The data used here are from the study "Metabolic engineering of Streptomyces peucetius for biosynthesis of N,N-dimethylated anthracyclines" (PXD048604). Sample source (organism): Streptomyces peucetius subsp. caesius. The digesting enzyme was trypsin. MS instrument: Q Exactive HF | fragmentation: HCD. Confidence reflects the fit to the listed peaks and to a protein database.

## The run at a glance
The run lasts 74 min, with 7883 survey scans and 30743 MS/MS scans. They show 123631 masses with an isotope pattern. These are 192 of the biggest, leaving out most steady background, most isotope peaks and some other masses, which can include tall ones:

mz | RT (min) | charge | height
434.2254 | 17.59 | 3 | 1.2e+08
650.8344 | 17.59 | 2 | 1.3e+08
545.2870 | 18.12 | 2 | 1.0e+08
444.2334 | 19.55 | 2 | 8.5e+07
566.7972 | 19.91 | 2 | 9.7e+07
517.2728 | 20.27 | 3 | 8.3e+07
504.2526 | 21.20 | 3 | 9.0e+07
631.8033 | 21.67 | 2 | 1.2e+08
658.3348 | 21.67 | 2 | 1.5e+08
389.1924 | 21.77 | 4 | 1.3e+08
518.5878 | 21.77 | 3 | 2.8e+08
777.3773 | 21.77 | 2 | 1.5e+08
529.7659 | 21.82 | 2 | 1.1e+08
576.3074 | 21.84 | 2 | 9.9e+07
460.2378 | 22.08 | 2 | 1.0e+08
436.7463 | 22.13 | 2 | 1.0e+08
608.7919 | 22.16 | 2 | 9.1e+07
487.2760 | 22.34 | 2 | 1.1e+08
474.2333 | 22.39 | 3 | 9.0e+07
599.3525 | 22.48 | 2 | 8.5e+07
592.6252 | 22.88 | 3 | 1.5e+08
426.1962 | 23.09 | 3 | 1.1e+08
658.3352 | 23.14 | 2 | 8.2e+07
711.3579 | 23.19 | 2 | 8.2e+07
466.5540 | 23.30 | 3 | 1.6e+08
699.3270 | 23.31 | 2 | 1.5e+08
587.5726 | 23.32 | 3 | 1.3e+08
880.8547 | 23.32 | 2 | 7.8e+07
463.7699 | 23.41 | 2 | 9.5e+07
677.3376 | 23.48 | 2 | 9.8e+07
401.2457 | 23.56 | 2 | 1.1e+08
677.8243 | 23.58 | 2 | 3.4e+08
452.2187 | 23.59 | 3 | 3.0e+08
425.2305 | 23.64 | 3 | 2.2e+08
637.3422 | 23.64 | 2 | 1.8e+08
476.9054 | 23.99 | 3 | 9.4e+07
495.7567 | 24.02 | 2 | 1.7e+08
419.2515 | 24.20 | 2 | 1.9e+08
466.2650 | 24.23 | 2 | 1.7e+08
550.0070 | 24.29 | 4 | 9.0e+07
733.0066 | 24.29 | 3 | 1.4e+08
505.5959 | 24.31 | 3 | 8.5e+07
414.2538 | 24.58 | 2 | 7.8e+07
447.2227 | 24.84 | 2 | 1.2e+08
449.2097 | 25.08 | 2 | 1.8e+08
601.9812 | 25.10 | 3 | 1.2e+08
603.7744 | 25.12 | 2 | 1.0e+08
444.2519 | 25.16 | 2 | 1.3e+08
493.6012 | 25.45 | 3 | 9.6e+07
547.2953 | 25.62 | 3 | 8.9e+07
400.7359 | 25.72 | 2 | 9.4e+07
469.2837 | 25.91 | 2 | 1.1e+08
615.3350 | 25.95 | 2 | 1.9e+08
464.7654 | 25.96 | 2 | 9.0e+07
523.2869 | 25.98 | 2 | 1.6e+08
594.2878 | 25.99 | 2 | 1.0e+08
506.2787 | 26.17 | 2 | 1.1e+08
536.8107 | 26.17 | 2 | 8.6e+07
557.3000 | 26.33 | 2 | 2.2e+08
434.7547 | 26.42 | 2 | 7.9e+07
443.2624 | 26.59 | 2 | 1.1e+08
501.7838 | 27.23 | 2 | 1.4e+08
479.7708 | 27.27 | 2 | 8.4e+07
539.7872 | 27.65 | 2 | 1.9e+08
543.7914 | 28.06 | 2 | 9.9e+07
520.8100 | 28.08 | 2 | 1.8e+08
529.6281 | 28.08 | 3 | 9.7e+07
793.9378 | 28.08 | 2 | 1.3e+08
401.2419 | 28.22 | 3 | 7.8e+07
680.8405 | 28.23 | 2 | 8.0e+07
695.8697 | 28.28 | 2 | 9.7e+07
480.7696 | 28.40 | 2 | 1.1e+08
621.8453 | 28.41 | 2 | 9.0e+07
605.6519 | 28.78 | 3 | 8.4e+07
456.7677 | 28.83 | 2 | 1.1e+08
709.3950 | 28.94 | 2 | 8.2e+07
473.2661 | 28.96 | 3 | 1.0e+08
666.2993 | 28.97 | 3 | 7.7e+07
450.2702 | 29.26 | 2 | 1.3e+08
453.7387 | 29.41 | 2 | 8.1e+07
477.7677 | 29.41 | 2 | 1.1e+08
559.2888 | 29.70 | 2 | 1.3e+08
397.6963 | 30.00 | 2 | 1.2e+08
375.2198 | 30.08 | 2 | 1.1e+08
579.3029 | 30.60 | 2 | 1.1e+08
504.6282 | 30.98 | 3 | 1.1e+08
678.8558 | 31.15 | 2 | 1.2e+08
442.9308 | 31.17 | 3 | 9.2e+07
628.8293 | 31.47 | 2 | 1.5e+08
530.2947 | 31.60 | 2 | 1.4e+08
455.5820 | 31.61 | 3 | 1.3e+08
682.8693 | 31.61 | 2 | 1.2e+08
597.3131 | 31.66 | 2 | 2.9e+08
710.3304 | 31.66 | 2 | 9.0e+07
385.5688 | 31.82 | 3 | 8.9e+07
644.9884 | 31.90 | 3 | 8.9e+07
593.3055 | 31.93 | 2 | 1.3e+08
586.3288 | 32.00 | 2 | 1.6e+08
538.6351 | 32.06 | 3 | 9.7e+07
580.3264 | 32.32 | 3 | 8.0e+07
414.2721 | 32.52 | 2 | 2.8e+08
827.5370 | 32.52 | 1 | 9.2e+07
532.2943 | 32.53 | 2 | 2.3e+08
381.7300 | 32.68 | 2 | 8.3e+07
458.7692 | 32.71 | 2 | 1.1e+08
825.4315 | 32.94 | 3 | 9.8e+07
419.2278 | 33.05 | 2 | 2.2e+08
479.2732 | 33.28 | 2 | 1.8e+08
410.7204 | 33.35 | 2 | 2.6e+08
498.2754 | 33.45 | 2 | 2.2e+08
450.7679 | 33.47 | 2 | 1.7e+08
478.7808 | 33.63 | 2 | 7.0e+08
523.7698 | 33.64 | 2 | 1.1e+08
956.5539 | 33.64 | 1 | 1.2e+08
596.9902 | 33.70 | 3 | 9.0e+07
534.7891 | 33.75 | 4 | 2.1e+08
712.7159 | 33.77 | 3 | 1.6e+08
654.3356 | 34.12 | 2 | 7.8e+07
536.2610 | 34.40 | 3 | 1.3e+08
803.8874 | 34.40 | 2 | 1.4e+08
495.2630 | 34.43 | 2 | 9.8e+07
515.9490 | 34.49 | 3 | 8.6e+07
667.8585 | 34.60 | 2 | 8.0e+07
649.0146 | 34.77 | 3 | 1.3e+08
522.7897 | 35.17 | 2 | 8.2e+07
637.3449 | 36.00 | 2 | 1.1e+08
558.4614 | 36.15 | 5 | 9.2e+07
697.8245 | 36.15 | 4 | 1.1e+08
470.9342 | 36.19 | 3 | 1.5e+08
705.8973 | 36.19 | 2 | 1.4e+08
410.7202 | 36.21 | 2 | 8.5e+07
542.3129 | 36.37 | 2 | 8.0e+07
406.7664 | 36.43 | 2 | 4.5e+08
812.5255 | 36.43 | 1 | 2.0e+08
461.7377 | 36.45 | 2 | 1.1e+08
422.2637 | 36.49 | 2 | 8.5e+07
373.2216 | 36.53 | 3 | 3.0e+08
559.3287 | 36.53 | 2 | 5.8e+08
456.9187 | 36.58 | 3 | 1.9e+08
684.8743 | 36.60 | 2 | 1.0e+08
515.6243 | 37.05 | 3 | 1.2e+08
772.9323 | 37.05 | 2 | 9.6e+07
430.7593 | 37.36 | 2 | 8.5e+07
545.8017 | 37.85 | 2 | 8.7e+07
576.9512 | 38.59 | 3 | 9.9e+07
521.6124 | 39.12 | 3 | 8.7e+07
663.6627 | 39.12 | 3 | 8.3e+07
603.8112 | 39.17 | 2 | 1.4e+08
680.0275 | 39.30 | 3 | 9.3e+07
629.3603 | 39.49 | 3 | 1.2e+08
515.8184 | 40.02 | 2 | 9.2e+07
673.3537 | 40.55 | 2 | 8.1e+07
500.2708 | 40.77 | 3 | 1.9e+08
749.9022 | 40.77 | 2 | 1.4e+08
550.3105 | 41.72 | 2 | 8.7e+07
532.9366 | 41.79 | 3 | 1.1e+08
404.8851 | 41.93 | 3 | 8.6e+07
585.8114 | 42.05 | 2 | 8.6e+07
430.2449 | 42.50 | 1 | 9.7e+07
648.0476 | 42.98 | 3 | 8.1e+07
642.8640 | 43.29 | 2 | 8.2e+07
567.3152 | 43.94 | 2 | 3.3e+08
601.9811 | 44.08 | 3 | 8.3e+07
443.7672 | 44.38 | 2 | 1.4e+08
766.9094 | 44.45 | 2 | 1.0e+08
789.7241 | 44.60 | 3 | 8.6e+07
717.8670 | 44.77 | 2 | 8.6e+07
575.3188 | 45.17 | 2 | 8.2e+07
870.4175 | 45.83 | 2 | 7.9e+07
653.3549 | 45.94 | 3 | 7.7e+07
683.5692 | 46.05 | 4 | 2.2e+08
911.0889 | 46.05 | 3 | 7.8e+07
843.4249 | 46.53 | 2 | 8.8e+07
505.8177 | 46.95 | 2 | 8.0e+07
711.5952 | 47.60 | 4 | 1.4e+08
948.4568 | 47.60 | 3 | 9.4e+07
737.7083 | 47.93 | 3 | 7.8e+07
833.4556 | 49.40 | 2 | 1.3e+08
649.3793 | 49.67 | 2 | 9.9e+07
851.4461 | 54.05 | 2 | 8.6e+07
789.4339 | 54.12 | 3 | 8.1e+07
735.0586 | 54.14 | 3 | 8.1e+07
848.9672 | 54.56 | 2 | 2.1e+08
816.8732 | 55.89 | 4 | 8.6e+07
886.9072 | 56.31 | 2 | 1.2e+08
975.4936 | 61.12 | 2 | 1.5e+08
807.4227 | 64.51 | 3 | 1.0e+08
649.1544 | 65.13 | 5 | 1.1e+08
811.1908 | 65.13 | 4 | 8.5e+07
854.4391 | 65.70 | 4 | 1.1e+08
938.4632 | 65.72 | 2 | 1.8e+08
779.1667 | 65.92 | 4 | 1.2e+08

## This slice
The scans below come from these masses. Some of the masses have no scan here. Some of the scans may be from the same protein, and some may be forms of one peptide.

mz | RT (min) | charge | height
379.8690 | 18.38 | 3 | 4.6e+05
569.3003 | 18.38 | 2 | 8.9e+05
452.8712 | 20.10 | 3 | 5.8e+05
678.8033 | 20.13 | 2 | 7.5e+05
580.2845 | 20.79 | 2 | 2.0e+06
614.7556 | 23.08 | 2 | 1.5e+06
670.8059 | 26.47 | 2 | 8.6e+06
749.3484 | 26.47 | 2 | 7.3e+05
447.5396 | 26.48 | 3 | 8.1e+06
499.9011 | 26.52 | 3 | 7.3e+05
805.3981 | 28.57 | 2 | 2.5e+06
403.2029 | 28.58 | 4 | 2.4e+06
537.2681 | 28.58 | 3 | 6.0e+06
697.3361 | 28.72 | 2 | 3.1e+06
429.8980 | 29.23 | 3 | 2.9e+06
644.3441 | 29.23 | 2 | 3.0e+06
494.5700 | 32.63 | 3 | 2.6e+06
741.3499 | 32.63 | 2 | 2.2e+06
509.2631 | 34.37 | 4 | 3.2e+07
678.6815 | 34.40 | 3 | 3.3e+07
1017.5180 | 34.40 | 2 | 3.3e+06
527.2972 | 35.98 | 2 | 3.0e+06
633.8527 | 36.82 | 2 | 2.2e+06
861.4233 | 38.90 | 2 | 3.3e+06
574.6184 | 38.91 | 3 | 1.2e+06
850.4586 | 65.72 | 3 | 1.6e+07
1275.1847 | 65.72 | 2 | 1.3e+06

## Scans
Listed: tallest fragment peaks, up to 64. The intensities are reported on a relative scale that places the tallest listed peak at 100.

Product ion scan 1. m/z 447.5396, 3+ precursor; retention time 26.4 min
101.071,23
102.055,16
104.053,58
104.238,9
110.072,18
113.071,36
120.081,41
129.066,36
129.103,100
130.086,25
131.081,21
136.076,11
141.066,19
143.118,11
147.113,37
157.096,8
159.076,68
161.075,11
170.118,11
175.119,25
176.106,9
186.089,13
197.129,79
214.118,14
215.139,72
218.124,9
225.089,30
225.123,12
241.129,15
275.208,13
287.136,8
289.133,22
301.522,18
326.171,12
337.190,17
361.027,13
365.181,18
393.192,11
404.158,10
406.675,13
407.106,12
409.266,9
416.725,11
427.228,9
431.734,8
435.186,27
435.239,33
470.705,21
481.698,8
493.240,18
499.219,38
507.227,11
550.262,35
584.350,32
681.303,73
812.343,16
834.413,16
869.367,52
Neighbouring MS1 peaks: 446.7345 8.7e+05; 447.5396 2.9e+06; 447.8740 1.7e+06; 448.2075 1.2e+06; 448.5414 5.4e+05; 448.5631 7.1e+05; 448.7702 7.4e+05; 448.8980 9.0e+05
Best hit: ELTGAGMMDC(cam)KK [very high, 99%]
Peak assignments: y1-H2O (129.10); y5 (681.30); a2 (215.14); imm. M (104.05); y7 (869.37); y9²⁺ (499.22); y1 (147.11); y4 (550.26); y3 (435.24); y7²⁺ (435.19); y1-NH3 (130.09); y8²⁺ (470.71); y6 (812.34); a1 (102.06); int GAG (186.09); y2 (275.21); y6²⁺ (406.68); b3-H2O (326.17); b2-H2O (225.12); int MDC(cam) (407.11); int DC(cam)K (404.16); y3²⁺ (218.12); int TGAG (287.14)

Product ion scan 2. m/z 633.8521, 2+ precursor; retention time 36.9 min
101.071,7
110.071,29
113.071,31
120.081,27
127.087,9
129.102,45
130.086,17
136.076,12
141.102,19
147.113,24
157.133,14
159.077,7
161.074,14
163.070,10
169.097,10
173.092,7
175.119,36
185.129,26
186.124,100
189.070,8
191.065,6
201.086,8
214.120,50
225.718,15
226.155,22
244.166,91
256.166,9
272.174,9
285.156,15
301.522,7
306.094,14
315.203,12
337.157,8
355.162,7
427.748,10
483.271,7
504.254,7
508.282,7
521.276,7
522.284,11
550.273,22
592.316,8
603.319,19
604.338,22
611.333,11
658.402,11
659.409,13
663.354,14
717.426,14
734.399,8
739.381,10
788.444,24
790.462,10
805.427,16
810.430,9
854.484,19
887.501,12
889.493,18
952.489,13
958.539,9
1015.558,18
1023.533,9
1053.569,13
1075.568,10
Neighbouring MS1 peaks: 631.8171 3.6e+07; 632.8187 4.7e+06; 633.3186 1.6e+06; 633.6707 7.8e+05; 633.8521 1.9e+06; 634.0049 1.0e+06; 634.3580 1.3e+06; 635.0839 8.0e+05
Best hit: (carb)-GIAQHIAAFAPK [moderate, 80%]
Peak assignments: a2 (186.12); y2 (244.17); b2 (214.12); y1-H2O (129.10); imm. H (110.07); imm. F (120.08); int IA (185.13); y1 (147.11); y6 (604.34); y2-H2O (226.16); b5 (550.27); y8 (854.48); int AP-CO (141.10); y1-NH3 (130.09); b8 (805.43); b3 (285.16); b6 (663.35); int IA-CO (157.13); y7 (717.43); y10 (1053.57); b9 (952.49); y3 (315.20); y8²⁺ (427.75); int AP (169.10); b10 (1023.53); int IAA (256.17); b7 (734.40); imm. Q (101.07); y9-NH3²⁺ (483.27)

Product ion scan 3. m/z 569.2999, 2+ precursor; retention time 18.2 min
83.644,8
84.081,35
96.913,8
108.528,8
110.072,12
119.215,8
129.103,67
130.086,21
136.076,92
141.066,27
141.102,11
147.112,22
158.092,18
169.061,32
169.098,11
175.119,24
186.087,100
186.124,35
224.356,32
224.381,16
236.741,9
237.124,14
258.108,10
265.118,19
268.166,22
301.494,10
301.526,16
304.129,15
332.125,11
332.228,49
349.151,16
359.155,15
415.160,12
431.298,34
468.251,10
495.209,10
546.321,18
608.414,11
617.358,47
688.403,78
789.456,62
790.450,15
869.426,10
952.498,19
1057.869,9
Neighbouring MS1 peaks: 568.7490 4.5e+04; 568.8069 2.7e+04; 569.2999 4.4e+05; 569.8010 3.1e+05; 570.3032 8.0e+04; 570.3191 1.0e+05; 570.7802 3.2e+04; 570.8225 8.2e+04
Best hit: ANYTAADVK(cam)K [high, 90%]
Peak assignments: b2 (186.09); imm. Y (136.08); y6 (688.40); y1-H2O (129.10); y7 (789.46); y2 (332.23); y5 (617.36); imm. K-NH3 (84.08); y3 (431.30); b2-NH3 (169.06); y1 (147.11); y1-NH3 (130.09); y8 (952.50); int YT (265.12); y4 (546.32); a2 (158.09); b3 (349.15); int TAAD (359.16); int YT-CO (237.12); b3-NH3 (332.13); y8-NH3²⁺ (468.25); int AAD (258.11)

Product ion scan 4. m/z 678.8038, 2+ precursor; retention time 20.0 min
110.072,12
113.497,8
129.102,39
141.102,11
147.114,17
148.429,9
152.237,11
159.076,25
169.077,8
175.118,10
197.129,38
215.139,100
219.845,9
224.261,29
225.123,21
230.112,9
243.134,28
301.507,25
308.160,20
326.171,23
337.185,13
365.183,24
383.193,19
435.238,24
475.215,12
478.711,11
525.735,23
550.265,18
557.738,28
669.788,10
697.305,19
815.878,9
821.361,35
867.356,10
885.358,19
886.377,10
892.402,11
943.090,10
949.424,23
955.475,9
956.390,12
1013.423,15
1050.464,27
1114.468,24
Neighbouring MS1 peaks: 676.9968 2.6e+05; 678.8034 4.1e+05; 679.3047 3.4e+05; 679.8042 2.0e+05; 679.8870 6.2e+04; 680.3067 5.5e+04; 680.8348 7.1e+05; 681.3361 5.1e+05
Against scan 1, the neutral mass is about 16.00 Da heavier. The peaks in common include scan 1's y1, y3 and y4. Shifted by that mass, divided by the ion's charge: that scan's y5 to 697.31, y7 to 885.36, y8²⁺ to 478.71.
Best hit: ELTGAGMM(ox)DC(cam)KK [high, 85%]; alternatively ELTGAGM(ox)MDC(cam)KK [very low, 10%]
Localization is not certain.
Peak assignments, assuming the first: a2 (215.14); y1-H2O (129.10); y7-CH4SO (821.36); y10²⁺ (557.74); b2 (243.13); y10-CH4SO (1050.46); int TG (159.08); y3 (435.24); y10 (1114.47); y9-CH4SO (949.42); y10-CH4SO²⁺ (525.74); b3-H2O (326.17); b2-H2O (225.12); y7 (885.36); b4-H2O (383.19); y5 (697.31); y4 (550.27); y1 (147.11); y9 (1013.42); y8 (956.39); y8-CH4SO (892.40); y8²⁺ (478.71); parent-H2O²⁺ (669.79); y7-H2O (867.36); int TGA (230.11)

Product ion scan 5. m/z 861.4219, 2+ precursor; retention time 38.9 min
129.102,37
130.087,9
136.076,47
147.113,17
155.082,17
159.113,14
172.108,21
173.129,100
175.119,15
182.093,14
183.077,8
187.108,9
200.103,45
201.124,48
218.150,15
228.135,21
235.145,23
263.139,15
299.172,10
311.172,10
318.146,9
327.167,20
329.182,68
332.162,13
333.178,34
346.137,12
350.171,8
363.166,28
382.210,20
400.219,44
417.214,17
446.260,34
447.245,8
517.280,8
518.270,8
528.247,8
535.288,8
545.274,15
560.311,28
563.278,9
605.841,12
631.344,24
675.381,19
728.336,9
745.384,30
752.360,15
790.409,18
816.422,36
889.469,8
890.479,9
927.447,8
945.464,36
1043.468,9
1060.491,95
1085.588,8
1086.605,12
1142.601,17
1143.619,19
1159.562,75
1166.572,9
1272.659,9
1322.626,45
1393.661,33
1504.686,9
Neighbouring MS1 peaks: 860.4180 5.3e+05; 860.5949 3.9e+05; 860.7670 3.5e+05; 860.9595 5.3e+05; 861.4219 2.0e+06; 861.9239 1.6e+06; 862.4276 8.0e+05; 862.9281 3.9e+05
Best hit: TVQAYVDEANANLGEK [very high, 99%]
Peak assignments: a2 (173.13); y10 (1060.49); y11 (1159.56); b3 (329.18); b2 (201.12); imm. Y (136.08); y12 (1322.63); int QA (200.10); b4 (400.22); y1-H2O (129.10); y9 (945.46); y8 (816.42); y3 (333.18); y4 (446.26); y13 (1393.66); y7 (745.38); int QAY (363.17); y6 (631.34); int YV-CO (235.15); int QA-CO (172.11); int VQ (228.14); b4-H2O (382.21); y1 (147.11); b5-H2O (545.27); y14-H2O²⁺ (752.36); int YV (263.14); int VQA (299.17); b3-H2O (311.17); b5 (563.28); y10-NH3 (1043.47); y14-NH3 (1504.69); y1-NH3 (130.09); y9-H2O (927.45); a5 (535.29)

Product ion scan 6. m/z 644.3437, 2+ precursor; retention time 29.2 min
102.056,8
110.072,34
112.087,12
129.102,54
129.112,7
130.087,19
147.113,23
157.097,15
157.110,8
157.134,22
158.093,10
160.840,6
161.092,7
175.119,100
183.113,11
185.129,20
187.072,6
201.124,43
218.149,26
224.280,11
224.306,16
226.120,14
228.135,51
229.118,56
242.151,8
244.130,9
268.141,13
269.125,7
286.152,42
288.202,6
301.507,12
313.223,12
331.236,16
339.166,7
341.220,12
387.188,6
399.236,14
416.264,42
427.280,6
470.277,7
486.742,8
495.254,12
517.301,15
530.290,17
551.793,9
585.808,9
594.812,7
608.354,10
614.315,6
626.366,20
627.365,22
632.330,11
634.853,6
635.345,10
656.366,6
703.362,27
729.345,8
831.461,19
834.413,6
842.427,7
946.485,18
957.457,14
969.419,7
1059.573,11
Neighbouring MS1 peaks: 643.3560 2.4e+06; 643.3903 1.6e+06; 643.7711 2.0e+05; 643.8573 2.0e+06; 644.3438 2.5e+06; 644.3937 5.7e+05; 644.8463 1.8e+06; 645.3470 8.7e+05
Best hit: VELDKADADLAK [very high, 99%]
Peak assignments: b2 (229.12); y1-H2O (129.10); a2 (201.12); y7 (703.36); y2 (218.15); y1 (147.11); y1-NH3 (130.09); y8 (831.46); y9 (946.49); y10²⁺ (530.29); y3 (331.24); y5 (517.30); b9 (957.46); y3-H2O (313.22); y10 (1059.57); y6 (632.33); parent-H2O²⁺ (635.35); y11-H2O²⁺ (585.81); imm. E (102.06); b8 (842.43); y11²⁺ (594.81); y6-H2O (614.32); b6 (656.37)

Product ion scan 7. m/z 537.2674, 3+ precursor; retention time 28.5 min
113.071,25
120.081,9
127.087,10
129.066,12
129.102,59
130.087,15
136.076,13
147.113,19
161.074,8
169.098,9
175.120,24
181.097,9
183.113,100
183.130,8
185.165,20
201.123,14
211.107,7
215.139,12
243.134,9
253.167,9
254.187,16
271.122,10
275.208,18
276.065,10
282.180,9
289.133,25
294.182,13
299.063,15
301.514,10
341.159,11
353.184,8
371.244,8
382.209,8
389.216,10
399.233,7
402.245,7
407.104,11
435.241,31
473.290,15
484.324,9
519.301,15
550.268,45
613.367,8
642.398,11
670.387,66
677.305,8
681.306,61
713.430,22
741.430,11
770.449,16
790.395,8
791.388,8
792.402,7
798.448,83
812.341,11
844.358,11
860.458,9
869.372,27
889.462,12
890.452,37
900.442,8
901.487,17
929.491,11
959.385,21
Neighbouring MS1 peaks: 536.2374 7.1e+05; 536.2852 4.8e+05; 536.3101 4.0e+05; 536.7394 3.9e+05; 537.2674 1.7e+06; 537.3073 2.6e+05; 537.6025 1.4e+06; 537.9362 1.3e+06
Against scan 1, the neutral mass is about 269.18 Da heavier. Recurring here: scan 1's y1, y2, y3, y4, y5, y6 and y7.
Best hit: LRELTGAGMMDC(cam)KK [very high, 99%]
Peak assignments: b8 (798.45); b6 (670.39); y5 (681.31); y1-H2O (129.10); y4 (550.27); y3 (435.24); y7 (869.37); a7 (713.43); y1 (147.11); y2 (275.21); a8 (770.45); y1-NH3 (130.09); a6 (642.40); b9 (929.49); y5²⁺ (341.16); int MDC(cam) (407.10); b7 (741.43); y6 (812.34); b2-NH3²⁺ (127.09); b2-NH3 (253.17); a3 (371.24); b3-NH3 (382.21); b5 (613.37); b3 (399.23)

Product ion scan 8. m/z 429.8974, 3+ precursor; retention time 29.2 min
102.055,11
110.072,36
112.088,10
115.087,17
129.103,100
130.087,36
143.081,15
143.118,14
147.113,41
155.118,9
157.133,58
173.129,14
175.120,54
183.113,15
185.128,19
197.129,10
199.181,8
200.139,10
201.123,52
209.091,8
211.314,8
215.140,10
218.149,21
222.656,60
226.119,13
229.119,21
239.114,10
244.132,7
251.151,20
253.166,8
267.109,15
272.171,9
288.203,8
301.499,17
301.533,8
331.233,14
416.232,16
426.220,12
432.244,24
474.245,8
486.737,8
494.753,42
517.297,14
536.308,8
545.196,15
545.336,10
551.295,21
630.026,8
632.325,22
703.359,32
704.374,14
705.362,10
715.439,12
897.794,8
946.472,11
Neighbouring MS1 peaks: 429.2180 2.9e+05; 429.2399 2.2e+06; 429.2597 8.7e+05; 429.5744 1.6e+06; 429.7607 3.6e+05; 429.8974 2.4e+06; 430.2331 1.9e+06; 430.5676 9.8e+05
The same neutral mass as scan 6, in a different charge state and at about the same time. Shared peaks include scan 6's b2, y1, y2, y3, y5, y6, y7 and y9.
Best hit: VELDKADADLAK [very high, 99%]
Peak assignments: y1-H2O (129.10); a2 (201.12); y1 (147.11); y1-NH3 (130.09); y7 (703.36); y6 (632.33); y2 (218.15); b2 (229.12); y8²⁺ (416.23); y3 (331.23); y5 (517.30); imm. E (102.06); y9 (946.47); y2-H2O (200.14)

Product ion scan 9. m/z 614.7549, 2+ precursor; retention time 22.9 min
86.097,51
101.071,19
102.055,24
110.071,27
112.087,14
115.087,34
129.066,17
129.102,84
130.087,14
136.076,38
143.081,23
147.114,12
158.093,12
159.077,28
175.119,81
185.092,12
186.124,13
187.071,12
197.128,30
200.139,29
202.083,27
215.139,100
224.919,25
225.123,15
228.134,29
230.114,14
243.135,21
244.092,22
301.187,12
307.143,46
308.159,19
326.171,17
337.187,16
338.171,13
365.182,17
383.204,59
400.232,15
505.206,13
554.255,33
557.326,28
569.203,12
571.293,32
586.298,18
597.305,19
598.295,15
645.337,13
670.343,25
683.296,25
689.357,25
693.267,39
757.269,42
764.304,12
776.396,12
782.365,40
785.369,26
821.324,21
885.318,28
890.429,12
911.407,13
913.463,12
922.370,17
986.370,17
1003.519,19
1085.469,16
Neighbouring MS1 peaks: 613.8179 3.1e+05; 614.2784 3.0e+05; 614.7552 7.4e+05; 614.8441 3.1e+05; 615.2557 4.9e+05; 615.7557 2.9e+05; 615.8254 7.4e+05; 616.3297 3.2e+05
Against scan 4, this peptide measures about 128.10 Da lighter. Shared peaks include scan 4's b2 and y1. Shifted by that mass: that scan's y3 to 307.14 (y2 here), y5 to 569.20 (y4 here), y7 to 757.27 (y6 here), y9 to 885.32 (y8 here), y10 to 986.37 (y9 here).
Best hit: ELTGAGMM(ox)DC(cam)K [high, 90%]; alternatively ELTGAGM(ox)MDC(cam)K [very low, 5%]
Localization is not certain.
Peak assignments, assuming the first: a2 (215.14); y1-H2O (129.10); imm. L/I (86.10); y2 (307.14); y6 (757.27); y6-CH4SO (693.27); y8 (885.32); a1 (102.06); b2 (243.14); y8-CH4SO (821.32); y9 (986.37); b9 (922.37); b3-H2O (326.17); b2-H2O (225.12); int TGA (230.11); y1-NH3 (130.09); y4-CH4SO (505.21); y4 (569.20); y1 (147.11); y7-CH4SO (764.30)

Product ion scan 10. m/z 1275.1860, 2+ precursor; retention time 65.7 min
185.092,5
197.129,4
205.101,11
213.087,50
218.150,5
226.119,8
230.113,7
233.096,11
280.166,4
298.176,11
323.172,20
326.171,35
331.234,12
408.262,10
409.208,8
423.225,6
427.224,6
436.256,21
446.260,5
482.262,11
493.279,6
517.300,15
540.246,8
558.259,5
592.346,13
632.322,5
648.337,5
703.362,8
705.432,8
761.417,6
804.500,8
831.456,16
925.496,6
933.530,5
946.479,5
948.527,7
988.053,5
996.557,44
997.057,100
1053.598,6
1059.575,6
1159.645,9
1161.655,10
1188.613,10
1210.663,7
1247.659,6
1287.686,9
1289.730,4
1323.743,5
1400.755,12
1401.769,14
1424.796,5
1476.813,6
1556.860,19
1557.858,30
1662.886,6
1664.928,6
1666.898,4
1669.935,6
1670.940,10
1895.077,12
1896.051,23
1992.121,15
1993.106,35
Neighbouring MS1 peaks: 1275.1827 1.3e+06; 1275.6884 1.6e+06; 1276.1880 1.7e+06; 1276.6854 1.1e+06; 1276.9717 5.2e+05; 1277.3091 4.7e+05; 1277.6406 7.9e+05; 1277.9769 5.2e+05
Against scan 6, the neutral mass is about 1261.68 Da heavier. Recurring here: that scan's y2, y3, y5, y6, y7, y8, y9 and y10.
Best hit: TMPDLPPQIGVLVELDKADADLAK [very high, 99%]
Peak assignments: y19²⁺ isotope (997.06); y19²⁺ (996.56); int PDL (326.17); y15 isotope (1557.86); int LPPQ (436.26); int PPQ (323.17); y15 (1556.86); y8 (831.46); y19 (1992.12); y5 (517.30); y13 isotope (1401.77); int PPQIGV (592.35); y13 (1400.76); y18 (1895.08); y3 (331.23); a2 (205.10); b2 (233.10); y16 isotope (1670.94); y11 (1188.61); y12 (1287.69); b5-H2O (540.25); y7 (703.36); y10 (1059.58); y16 (1669.94); int PPQIG (493.28); int PDLP (423.23); y4 (446.26); y19-NH3²⁺ (988.05); int PDLPPQ (648.34); b5 (558.26); y9 (946.48); y2 (218.15); y6 (632.32)

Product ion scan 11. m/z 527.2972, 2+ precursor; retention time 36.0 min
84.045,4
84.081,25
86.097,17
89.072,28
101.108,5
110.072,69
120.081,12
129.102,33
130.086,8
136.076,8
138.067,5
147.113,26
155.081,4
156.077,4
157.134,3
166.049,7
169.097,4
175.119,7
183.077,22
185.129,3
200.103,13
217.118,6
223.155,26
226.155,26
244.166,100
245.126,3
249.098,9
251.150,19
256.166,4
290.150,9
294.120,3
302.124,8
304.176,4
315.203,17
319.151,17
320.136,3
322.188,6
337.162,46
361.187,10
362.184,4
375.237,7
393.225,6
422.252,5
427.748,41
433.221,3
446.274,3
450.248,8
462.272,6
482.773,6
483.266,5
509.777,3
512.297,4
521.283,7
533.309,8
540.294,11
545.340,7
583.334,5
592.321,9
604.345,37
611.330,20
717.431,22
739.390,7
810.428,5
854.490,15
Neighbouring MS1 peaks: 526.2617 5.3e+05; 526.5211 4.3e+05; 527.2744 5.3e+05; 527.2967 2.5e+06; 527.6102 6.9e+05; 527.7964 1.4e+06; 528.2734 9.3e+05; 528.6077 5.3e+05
Best hit: AQHIAAFAPK [very high, 99%]
Peak assignments: y2 (244.17); imm. H (110.07); b3 (337.16); y8²⁺ (427.75); y6 (604.35); y1-H2O (129.10); y2-H2O (226.16); int HI-CO (223.16); y1 (147.11); imm. K-NH3 (84.08); y7 (717.43); b2-NH3 (183.08); int HI (251.15); y3 (315.20); imm. L/I (86.10); b3-H2O (319.15); y8 (854.49); b2 (200.10); imm. F (120.08); int AAFA (361.19); int AAF (290.15); b6 (592.32); y1-NH3 (130.09); b4 (450.25); y5 (533.31); b7 (739.39); b5 (521.28); int HIA (322.19); y4 (462.27); int HIAA (393.23); imm. K (101.11); y9-NH3²⁺ (483.27); a4 (422.25); b8 (810.43); imm. Q-NH3 (84.05); int IAA (256.17); int AP (169.10); b3-NH3 (320.14); int IA (185.13); int IA-CO (157.13); b4-NH3 (433.22)

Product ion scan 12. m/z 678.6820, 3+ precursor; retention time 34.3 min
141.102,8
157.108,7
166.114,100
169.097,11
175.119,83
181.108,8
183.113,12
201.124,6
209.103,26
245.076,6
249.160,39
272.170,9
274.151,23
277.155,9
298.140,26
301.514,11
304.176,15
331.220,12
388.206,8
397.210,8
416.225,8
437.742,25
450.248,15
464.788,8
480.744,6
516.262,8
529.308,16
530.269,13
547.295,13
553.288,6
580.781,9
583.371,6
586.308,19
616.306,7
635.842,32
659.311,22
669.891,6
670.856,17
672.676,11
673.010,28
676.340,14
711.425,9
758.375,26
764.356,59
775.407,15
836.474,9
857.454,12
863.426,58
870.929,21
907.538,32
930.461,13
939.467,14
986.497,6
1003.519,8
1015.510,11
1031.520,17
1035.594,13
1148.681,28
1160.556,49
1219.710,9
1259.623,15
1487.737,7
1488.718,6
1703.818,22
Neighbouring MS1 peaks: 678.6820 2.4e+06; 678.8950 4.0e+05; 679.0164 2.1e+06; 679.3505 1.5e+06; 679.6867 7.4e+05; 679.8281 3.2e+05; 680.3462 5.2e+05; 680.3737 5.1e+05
Best hit: YLSREDVPAEVVESERR [very high, 99%]
Peak assignments: y2²⁺ (166.11); y1 (175.12); b6 (764.36); b7 (863.43); b10 (1160.56); a2 (249.16); y11²⁺ (635.84); parent-NH3³⁺ (673.01); y6-NH3 (758.38); int PAE (298.14); y7²⁺ (437.74); y4²⁺ (274.15); y5-NH3 (659.31); b15 (1703.82); y15-NH3²⁺ (870.93); y10²⁺ (586.31); b9 (1031.52); b11 (1259.62); y6 (775.41); y5 (676.34); y4 (547.30); b16²⁺ (930.46); y4-NH3 (530.27); int LS-H2O (183.11); y7-NH3 (857.45); y2 (331.22); int PA (169.10); parent-H2O³⁺ (672.68); b10²⁺ (580.78); b2 (277.16); int VPAE (397.21); int PA-CO (141.10); y6²⁺ (388.21); b9²⁺ (516.26); y8 (1003.52); b13 (1487.74); y1-H2O (157.11); int ED (245.08); b8²⁺ (480.74); int LS (201.12); y8-NH3 (986.50)

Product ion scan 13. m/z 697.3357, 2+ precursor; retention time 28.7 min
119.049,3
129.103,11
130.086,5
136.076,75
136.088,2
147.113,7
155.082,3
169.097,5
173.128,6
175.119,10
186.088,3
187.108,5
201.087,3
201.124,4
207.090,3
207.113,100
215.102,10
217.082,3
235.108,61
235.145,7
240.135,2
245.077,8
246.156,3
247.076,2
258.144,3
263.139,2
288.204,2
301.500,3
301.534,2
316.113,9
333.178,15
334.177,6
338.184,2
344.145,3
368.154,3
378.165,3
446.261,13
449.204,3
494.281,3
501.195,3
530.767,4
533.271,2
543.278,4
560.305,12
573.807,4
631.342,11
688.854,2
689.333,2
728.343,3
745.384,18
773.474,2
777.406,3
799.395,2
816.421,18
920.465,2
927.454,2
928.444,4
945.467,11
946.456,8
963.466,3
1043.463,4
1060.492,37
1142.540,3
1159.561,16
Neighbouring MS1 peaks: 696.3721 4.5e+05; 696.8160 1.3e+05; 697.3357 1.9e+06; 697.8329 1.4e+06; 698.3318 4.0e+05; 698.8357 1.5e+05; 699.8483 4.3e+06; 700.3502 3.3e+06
Against scan 5, the neutral mass is about 328.17 Da lighter. Recurring here: scan 5's y3, y4, y6, y7, y8, y9, y10 and y11. Shifted by that mass: scan 5's b5 to 235.11 (b2 here).
Best hit: AYVDEANANLGEK [very high, 99%]
Peak assignments: a2 (207.11); imm. Y (136.08); b2 (235.11); y10 (1060.49); y7 (745.38); y8 (816.42); y11 (1159.56); y3 (333.18); y4 (446.26); y5 (560.31); y1-H2O (129.10); y9 (945.47); y6 (631.34); int VD (215.10); int DEA (316.11); int DE (245.08); y1 (147.11); int YV-CO (235.15); b3 (334.18); y1-NH3 (130.09); int VD-CO (187.11); y9-NH3 (928.44); y5-NH3 (543.28); int VDE (344.15); int YVD (378.17); int DE-CO (217.08); int EA (201.09); int AN (186.09); y2-H2O (258.14); b4 (449.20); y11-NH3 (1142.54); y9-H2O (927.45); int YV (263.14); y8-NH3 (799.40)

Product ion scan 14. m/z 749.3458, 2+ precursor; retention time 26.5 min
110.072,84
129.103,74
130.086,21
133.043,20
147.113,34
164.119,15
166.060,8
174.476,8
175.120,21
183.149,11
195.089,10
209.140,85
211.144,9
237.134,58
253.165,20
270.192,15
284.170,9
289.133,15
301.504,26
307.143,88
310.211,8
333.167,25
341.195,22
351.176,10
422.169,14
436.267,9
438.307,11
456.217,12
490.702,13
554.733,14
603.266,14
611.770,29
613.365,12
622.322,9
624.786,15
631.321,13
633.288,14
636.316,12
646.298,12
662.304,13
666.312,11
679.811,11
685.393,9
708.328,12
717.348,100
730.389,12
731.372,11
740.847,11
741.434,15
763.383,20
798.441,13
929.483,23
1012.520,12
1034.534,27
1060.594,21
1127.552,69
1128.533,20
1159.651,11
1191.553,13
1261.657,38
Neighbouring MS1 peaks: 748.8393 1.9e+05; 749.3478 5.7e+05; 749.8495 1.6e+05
Compared with scan 9, the neutral mass is about 269.18 Da heavier. Recurring here: scan 9's y1 and y2. Shifted by that mass: scan 9's b9 to 1191.55 (b11 here).
Best hit: LRELTGAGMM(ox)DC(cam)K [high, 95%]
Peak assignments: parent-CH4SO²⁺ (717.35); y2 (307.14); y1-H2O (129.10); b11-CH4SO (1127.55); y1 (147.11); b9 (929.48); y1-NH3 (130.09); b2-NH3 (253.17); imm. C(cam) (133.04); b7 (741.43); y2-H2O (289.13); b2 (270.19); y3 (422.17); b8 (798.44); b11 (1191.55); b5 (613.37); b10-CH4SO (1012.52)

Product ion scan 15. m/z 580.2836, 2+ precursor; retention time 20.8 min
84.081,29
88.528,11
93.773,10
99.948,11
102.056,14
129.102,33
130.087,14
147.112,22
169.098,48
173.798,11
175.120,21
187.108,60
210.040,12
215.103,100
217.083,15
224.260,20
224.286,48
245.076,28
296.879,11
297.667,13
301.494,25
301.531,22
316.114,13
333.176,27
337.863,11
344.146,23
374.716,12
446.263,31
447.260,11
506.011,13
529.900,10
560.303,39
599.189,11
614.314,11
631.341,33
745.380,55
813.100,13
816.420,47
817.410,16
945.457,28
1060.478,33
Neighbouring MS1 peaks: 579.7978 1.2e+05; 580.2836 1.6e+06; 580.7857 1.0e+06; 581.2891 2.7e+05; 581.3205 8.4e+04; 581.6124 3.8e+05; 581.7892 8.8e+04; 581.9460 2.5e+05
Relative to scan 13, this peptide measures about 234.10 Da lighter. Shared peaks include that scan's y3, y4, y5, y6, y7, y8, y9 and y10. Shifted by that mass: that scan's b4 to 215.10 (b2 here).
Best hit: VDEANANLGEK [very high, 99%]
Peak assignments: b2 (215.10); a2 (187.11); y7 (745.38); y8 (816.42); y5 (560.30); y10 (1060.48); y1-H2O (129.10); y6 (631.34); y4 (446.26); imm. K-NH3 (84.08); y9 (945.46); int DE (245.08); y3 (333.18); b3 (344.15); y1 (147.11); int DE-CO (217.08); imm. E (102.06); y1-NH3 (130.09); int DEA (316.11); y6-NH3 (614.31)

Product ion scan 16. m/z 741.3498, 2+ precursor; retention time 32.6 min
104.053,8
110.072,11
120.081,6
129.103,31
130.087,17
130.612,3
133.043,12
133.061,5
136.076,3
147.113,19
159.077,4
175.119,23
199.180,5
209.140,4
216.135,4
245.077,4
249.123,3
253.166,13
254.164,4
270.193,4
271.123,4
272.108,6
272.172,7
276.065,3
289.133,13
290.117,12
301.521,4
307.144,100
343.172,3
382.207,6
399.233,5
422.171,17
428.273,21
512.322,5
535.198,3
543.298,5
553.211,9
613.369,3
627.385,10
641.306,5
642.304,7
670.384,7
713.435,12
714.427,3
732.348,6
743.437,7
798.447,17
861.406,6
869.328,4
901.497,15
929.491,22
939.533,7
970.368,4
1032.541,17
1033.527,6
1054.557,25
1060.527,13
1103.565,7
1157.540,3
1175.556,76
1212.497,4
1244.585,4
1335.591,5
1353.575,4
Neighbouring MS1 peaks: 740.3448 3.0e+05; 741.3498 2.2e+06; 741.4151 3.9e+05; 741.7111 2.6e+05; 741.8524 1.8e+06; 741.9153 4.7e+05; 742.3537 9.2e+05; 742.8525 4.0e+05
Against scan 14, this peptide measures about 15.99 Da lighter. Shared peaks include scan 14's b2, b5, b8, b9, y1, y2 and y3. Moved by the same mass: scan 14's b11 to 1175.56.
Best hit: LRELTGAGMMDC(cam)K [very high, 99%]
Peak assignments: y2 (307.14); b11 (1175.56); y1-H2O (129.10); b9 (929.49); y1 (147.11); y1-NH3 (130.09); b8 (798.45); y3 (422.17); a9 (901.50); y2-H2O (289.13); b2-NH3 (253.17); b10 (1060.53); y2-NH3 (290.12); imm. C(cam) (133.04); y4 (553.21); imm. M (104.05); b6 (670.38); parent-H2O²⁺ (732.35); b3-NH3 (382.21); b4 (512.32); b12 (1335.59); b3 (399.23); y8 (869.33); b2 (270.19); y11 (1212.50); int TG (159.08); y9 (970.37); b5 (613.37); int DC(cam) (276.07); y4-H2O (535.20); b11-H2O (1157.54)

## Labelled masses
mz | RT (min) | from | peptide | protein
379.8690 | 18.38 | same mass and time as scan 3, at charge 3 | ANYTAADVK(cam)K | tsf
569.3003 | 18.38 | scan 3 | ANYTAADVK(cam)K | tsf
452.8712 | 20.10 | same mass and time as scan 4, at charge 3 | ELTGAGMM(ox)DC(cam)KK (site uncertain) | tsf
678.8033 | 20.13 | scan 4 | ELTGAGMM(ox)DC(cam)KK (site uncertain) | tsf
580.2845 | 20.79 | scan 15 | VDEANANLGEK | tsf
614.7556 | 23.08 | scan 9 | ELTGAGMM(ox)DC(cam)K (site uncertain) | tsf
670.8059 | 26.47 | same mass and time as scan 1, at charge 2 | ELTGAGMMDC(cam)KK | tsf
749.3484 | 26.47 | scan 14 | LRELTGAGMM(ox)DC(cam)K | tsf
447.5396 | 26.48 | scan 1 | ELTGAGMMDC(cam)KK | tsf
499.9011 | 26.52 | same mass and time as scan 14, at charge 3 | LRELTGAGMM(ox)DC(cam)K | tsf
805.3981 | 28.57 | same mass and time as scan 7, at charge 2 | LRELTGAGMMDC(cam)KK | tsf
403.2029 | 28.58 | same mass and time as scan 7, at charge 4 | LRELTGAGMMDC(cam)KK | tsf
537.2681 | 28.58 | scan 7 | LRELTGAGMMDC(cam)KK | tsf
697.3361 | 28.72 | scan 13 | AYVDEANANLGEK | tsf
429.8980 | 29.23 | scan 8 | VELDKADADLAK | tsf
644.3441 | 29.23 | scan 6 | VELDKADADLAK | tsf
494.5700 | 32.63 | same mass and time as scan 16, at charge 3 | LRELTGAGMMDC(cam)K | tsf
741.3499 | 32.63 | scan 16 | LRELTGAGMMDC(cam)K | tsf
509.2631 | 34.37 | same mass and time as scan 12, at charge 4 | YLSREDVPAEVVESERR | tsf
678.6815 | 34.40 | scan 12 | YLSREDVPAEVVESERR | tsf
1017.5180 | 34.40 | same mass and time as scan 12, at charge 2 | YLSREDVPAEVVESERR | tsf
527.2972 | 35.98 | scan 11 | AQHIAAFAPK | tsf
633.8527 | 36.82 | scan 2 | (carb)-GIAQHIAAFAPK (uncertain) | tsf, if the peptide is right
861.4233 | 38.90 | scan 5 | TVQAYVDEANANLGEK | tsf
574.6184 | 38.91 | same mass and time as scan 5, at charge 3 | TVQAYVDEANANLGEK | tsf
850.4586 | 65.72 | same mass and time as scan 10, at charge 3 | TMPDLPPQIGVLVELDKADADLAK | tsf
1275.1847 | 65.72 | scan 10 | TMPDLPPQIGVLVELDKADADLAK | tsf

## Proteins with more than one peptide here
- Scans 1, 3, 4, 5, 6, 7, 8, 9, 10, 11, 12, 13, 14, 15 and 16: 12 peptides of Elongation factor Ts (tsf, A0ABY6ICE8). These scans cover residues 2-25, 123-138, 159-182 and 185-211 of its 278 residues. Scan 2 may belong here too.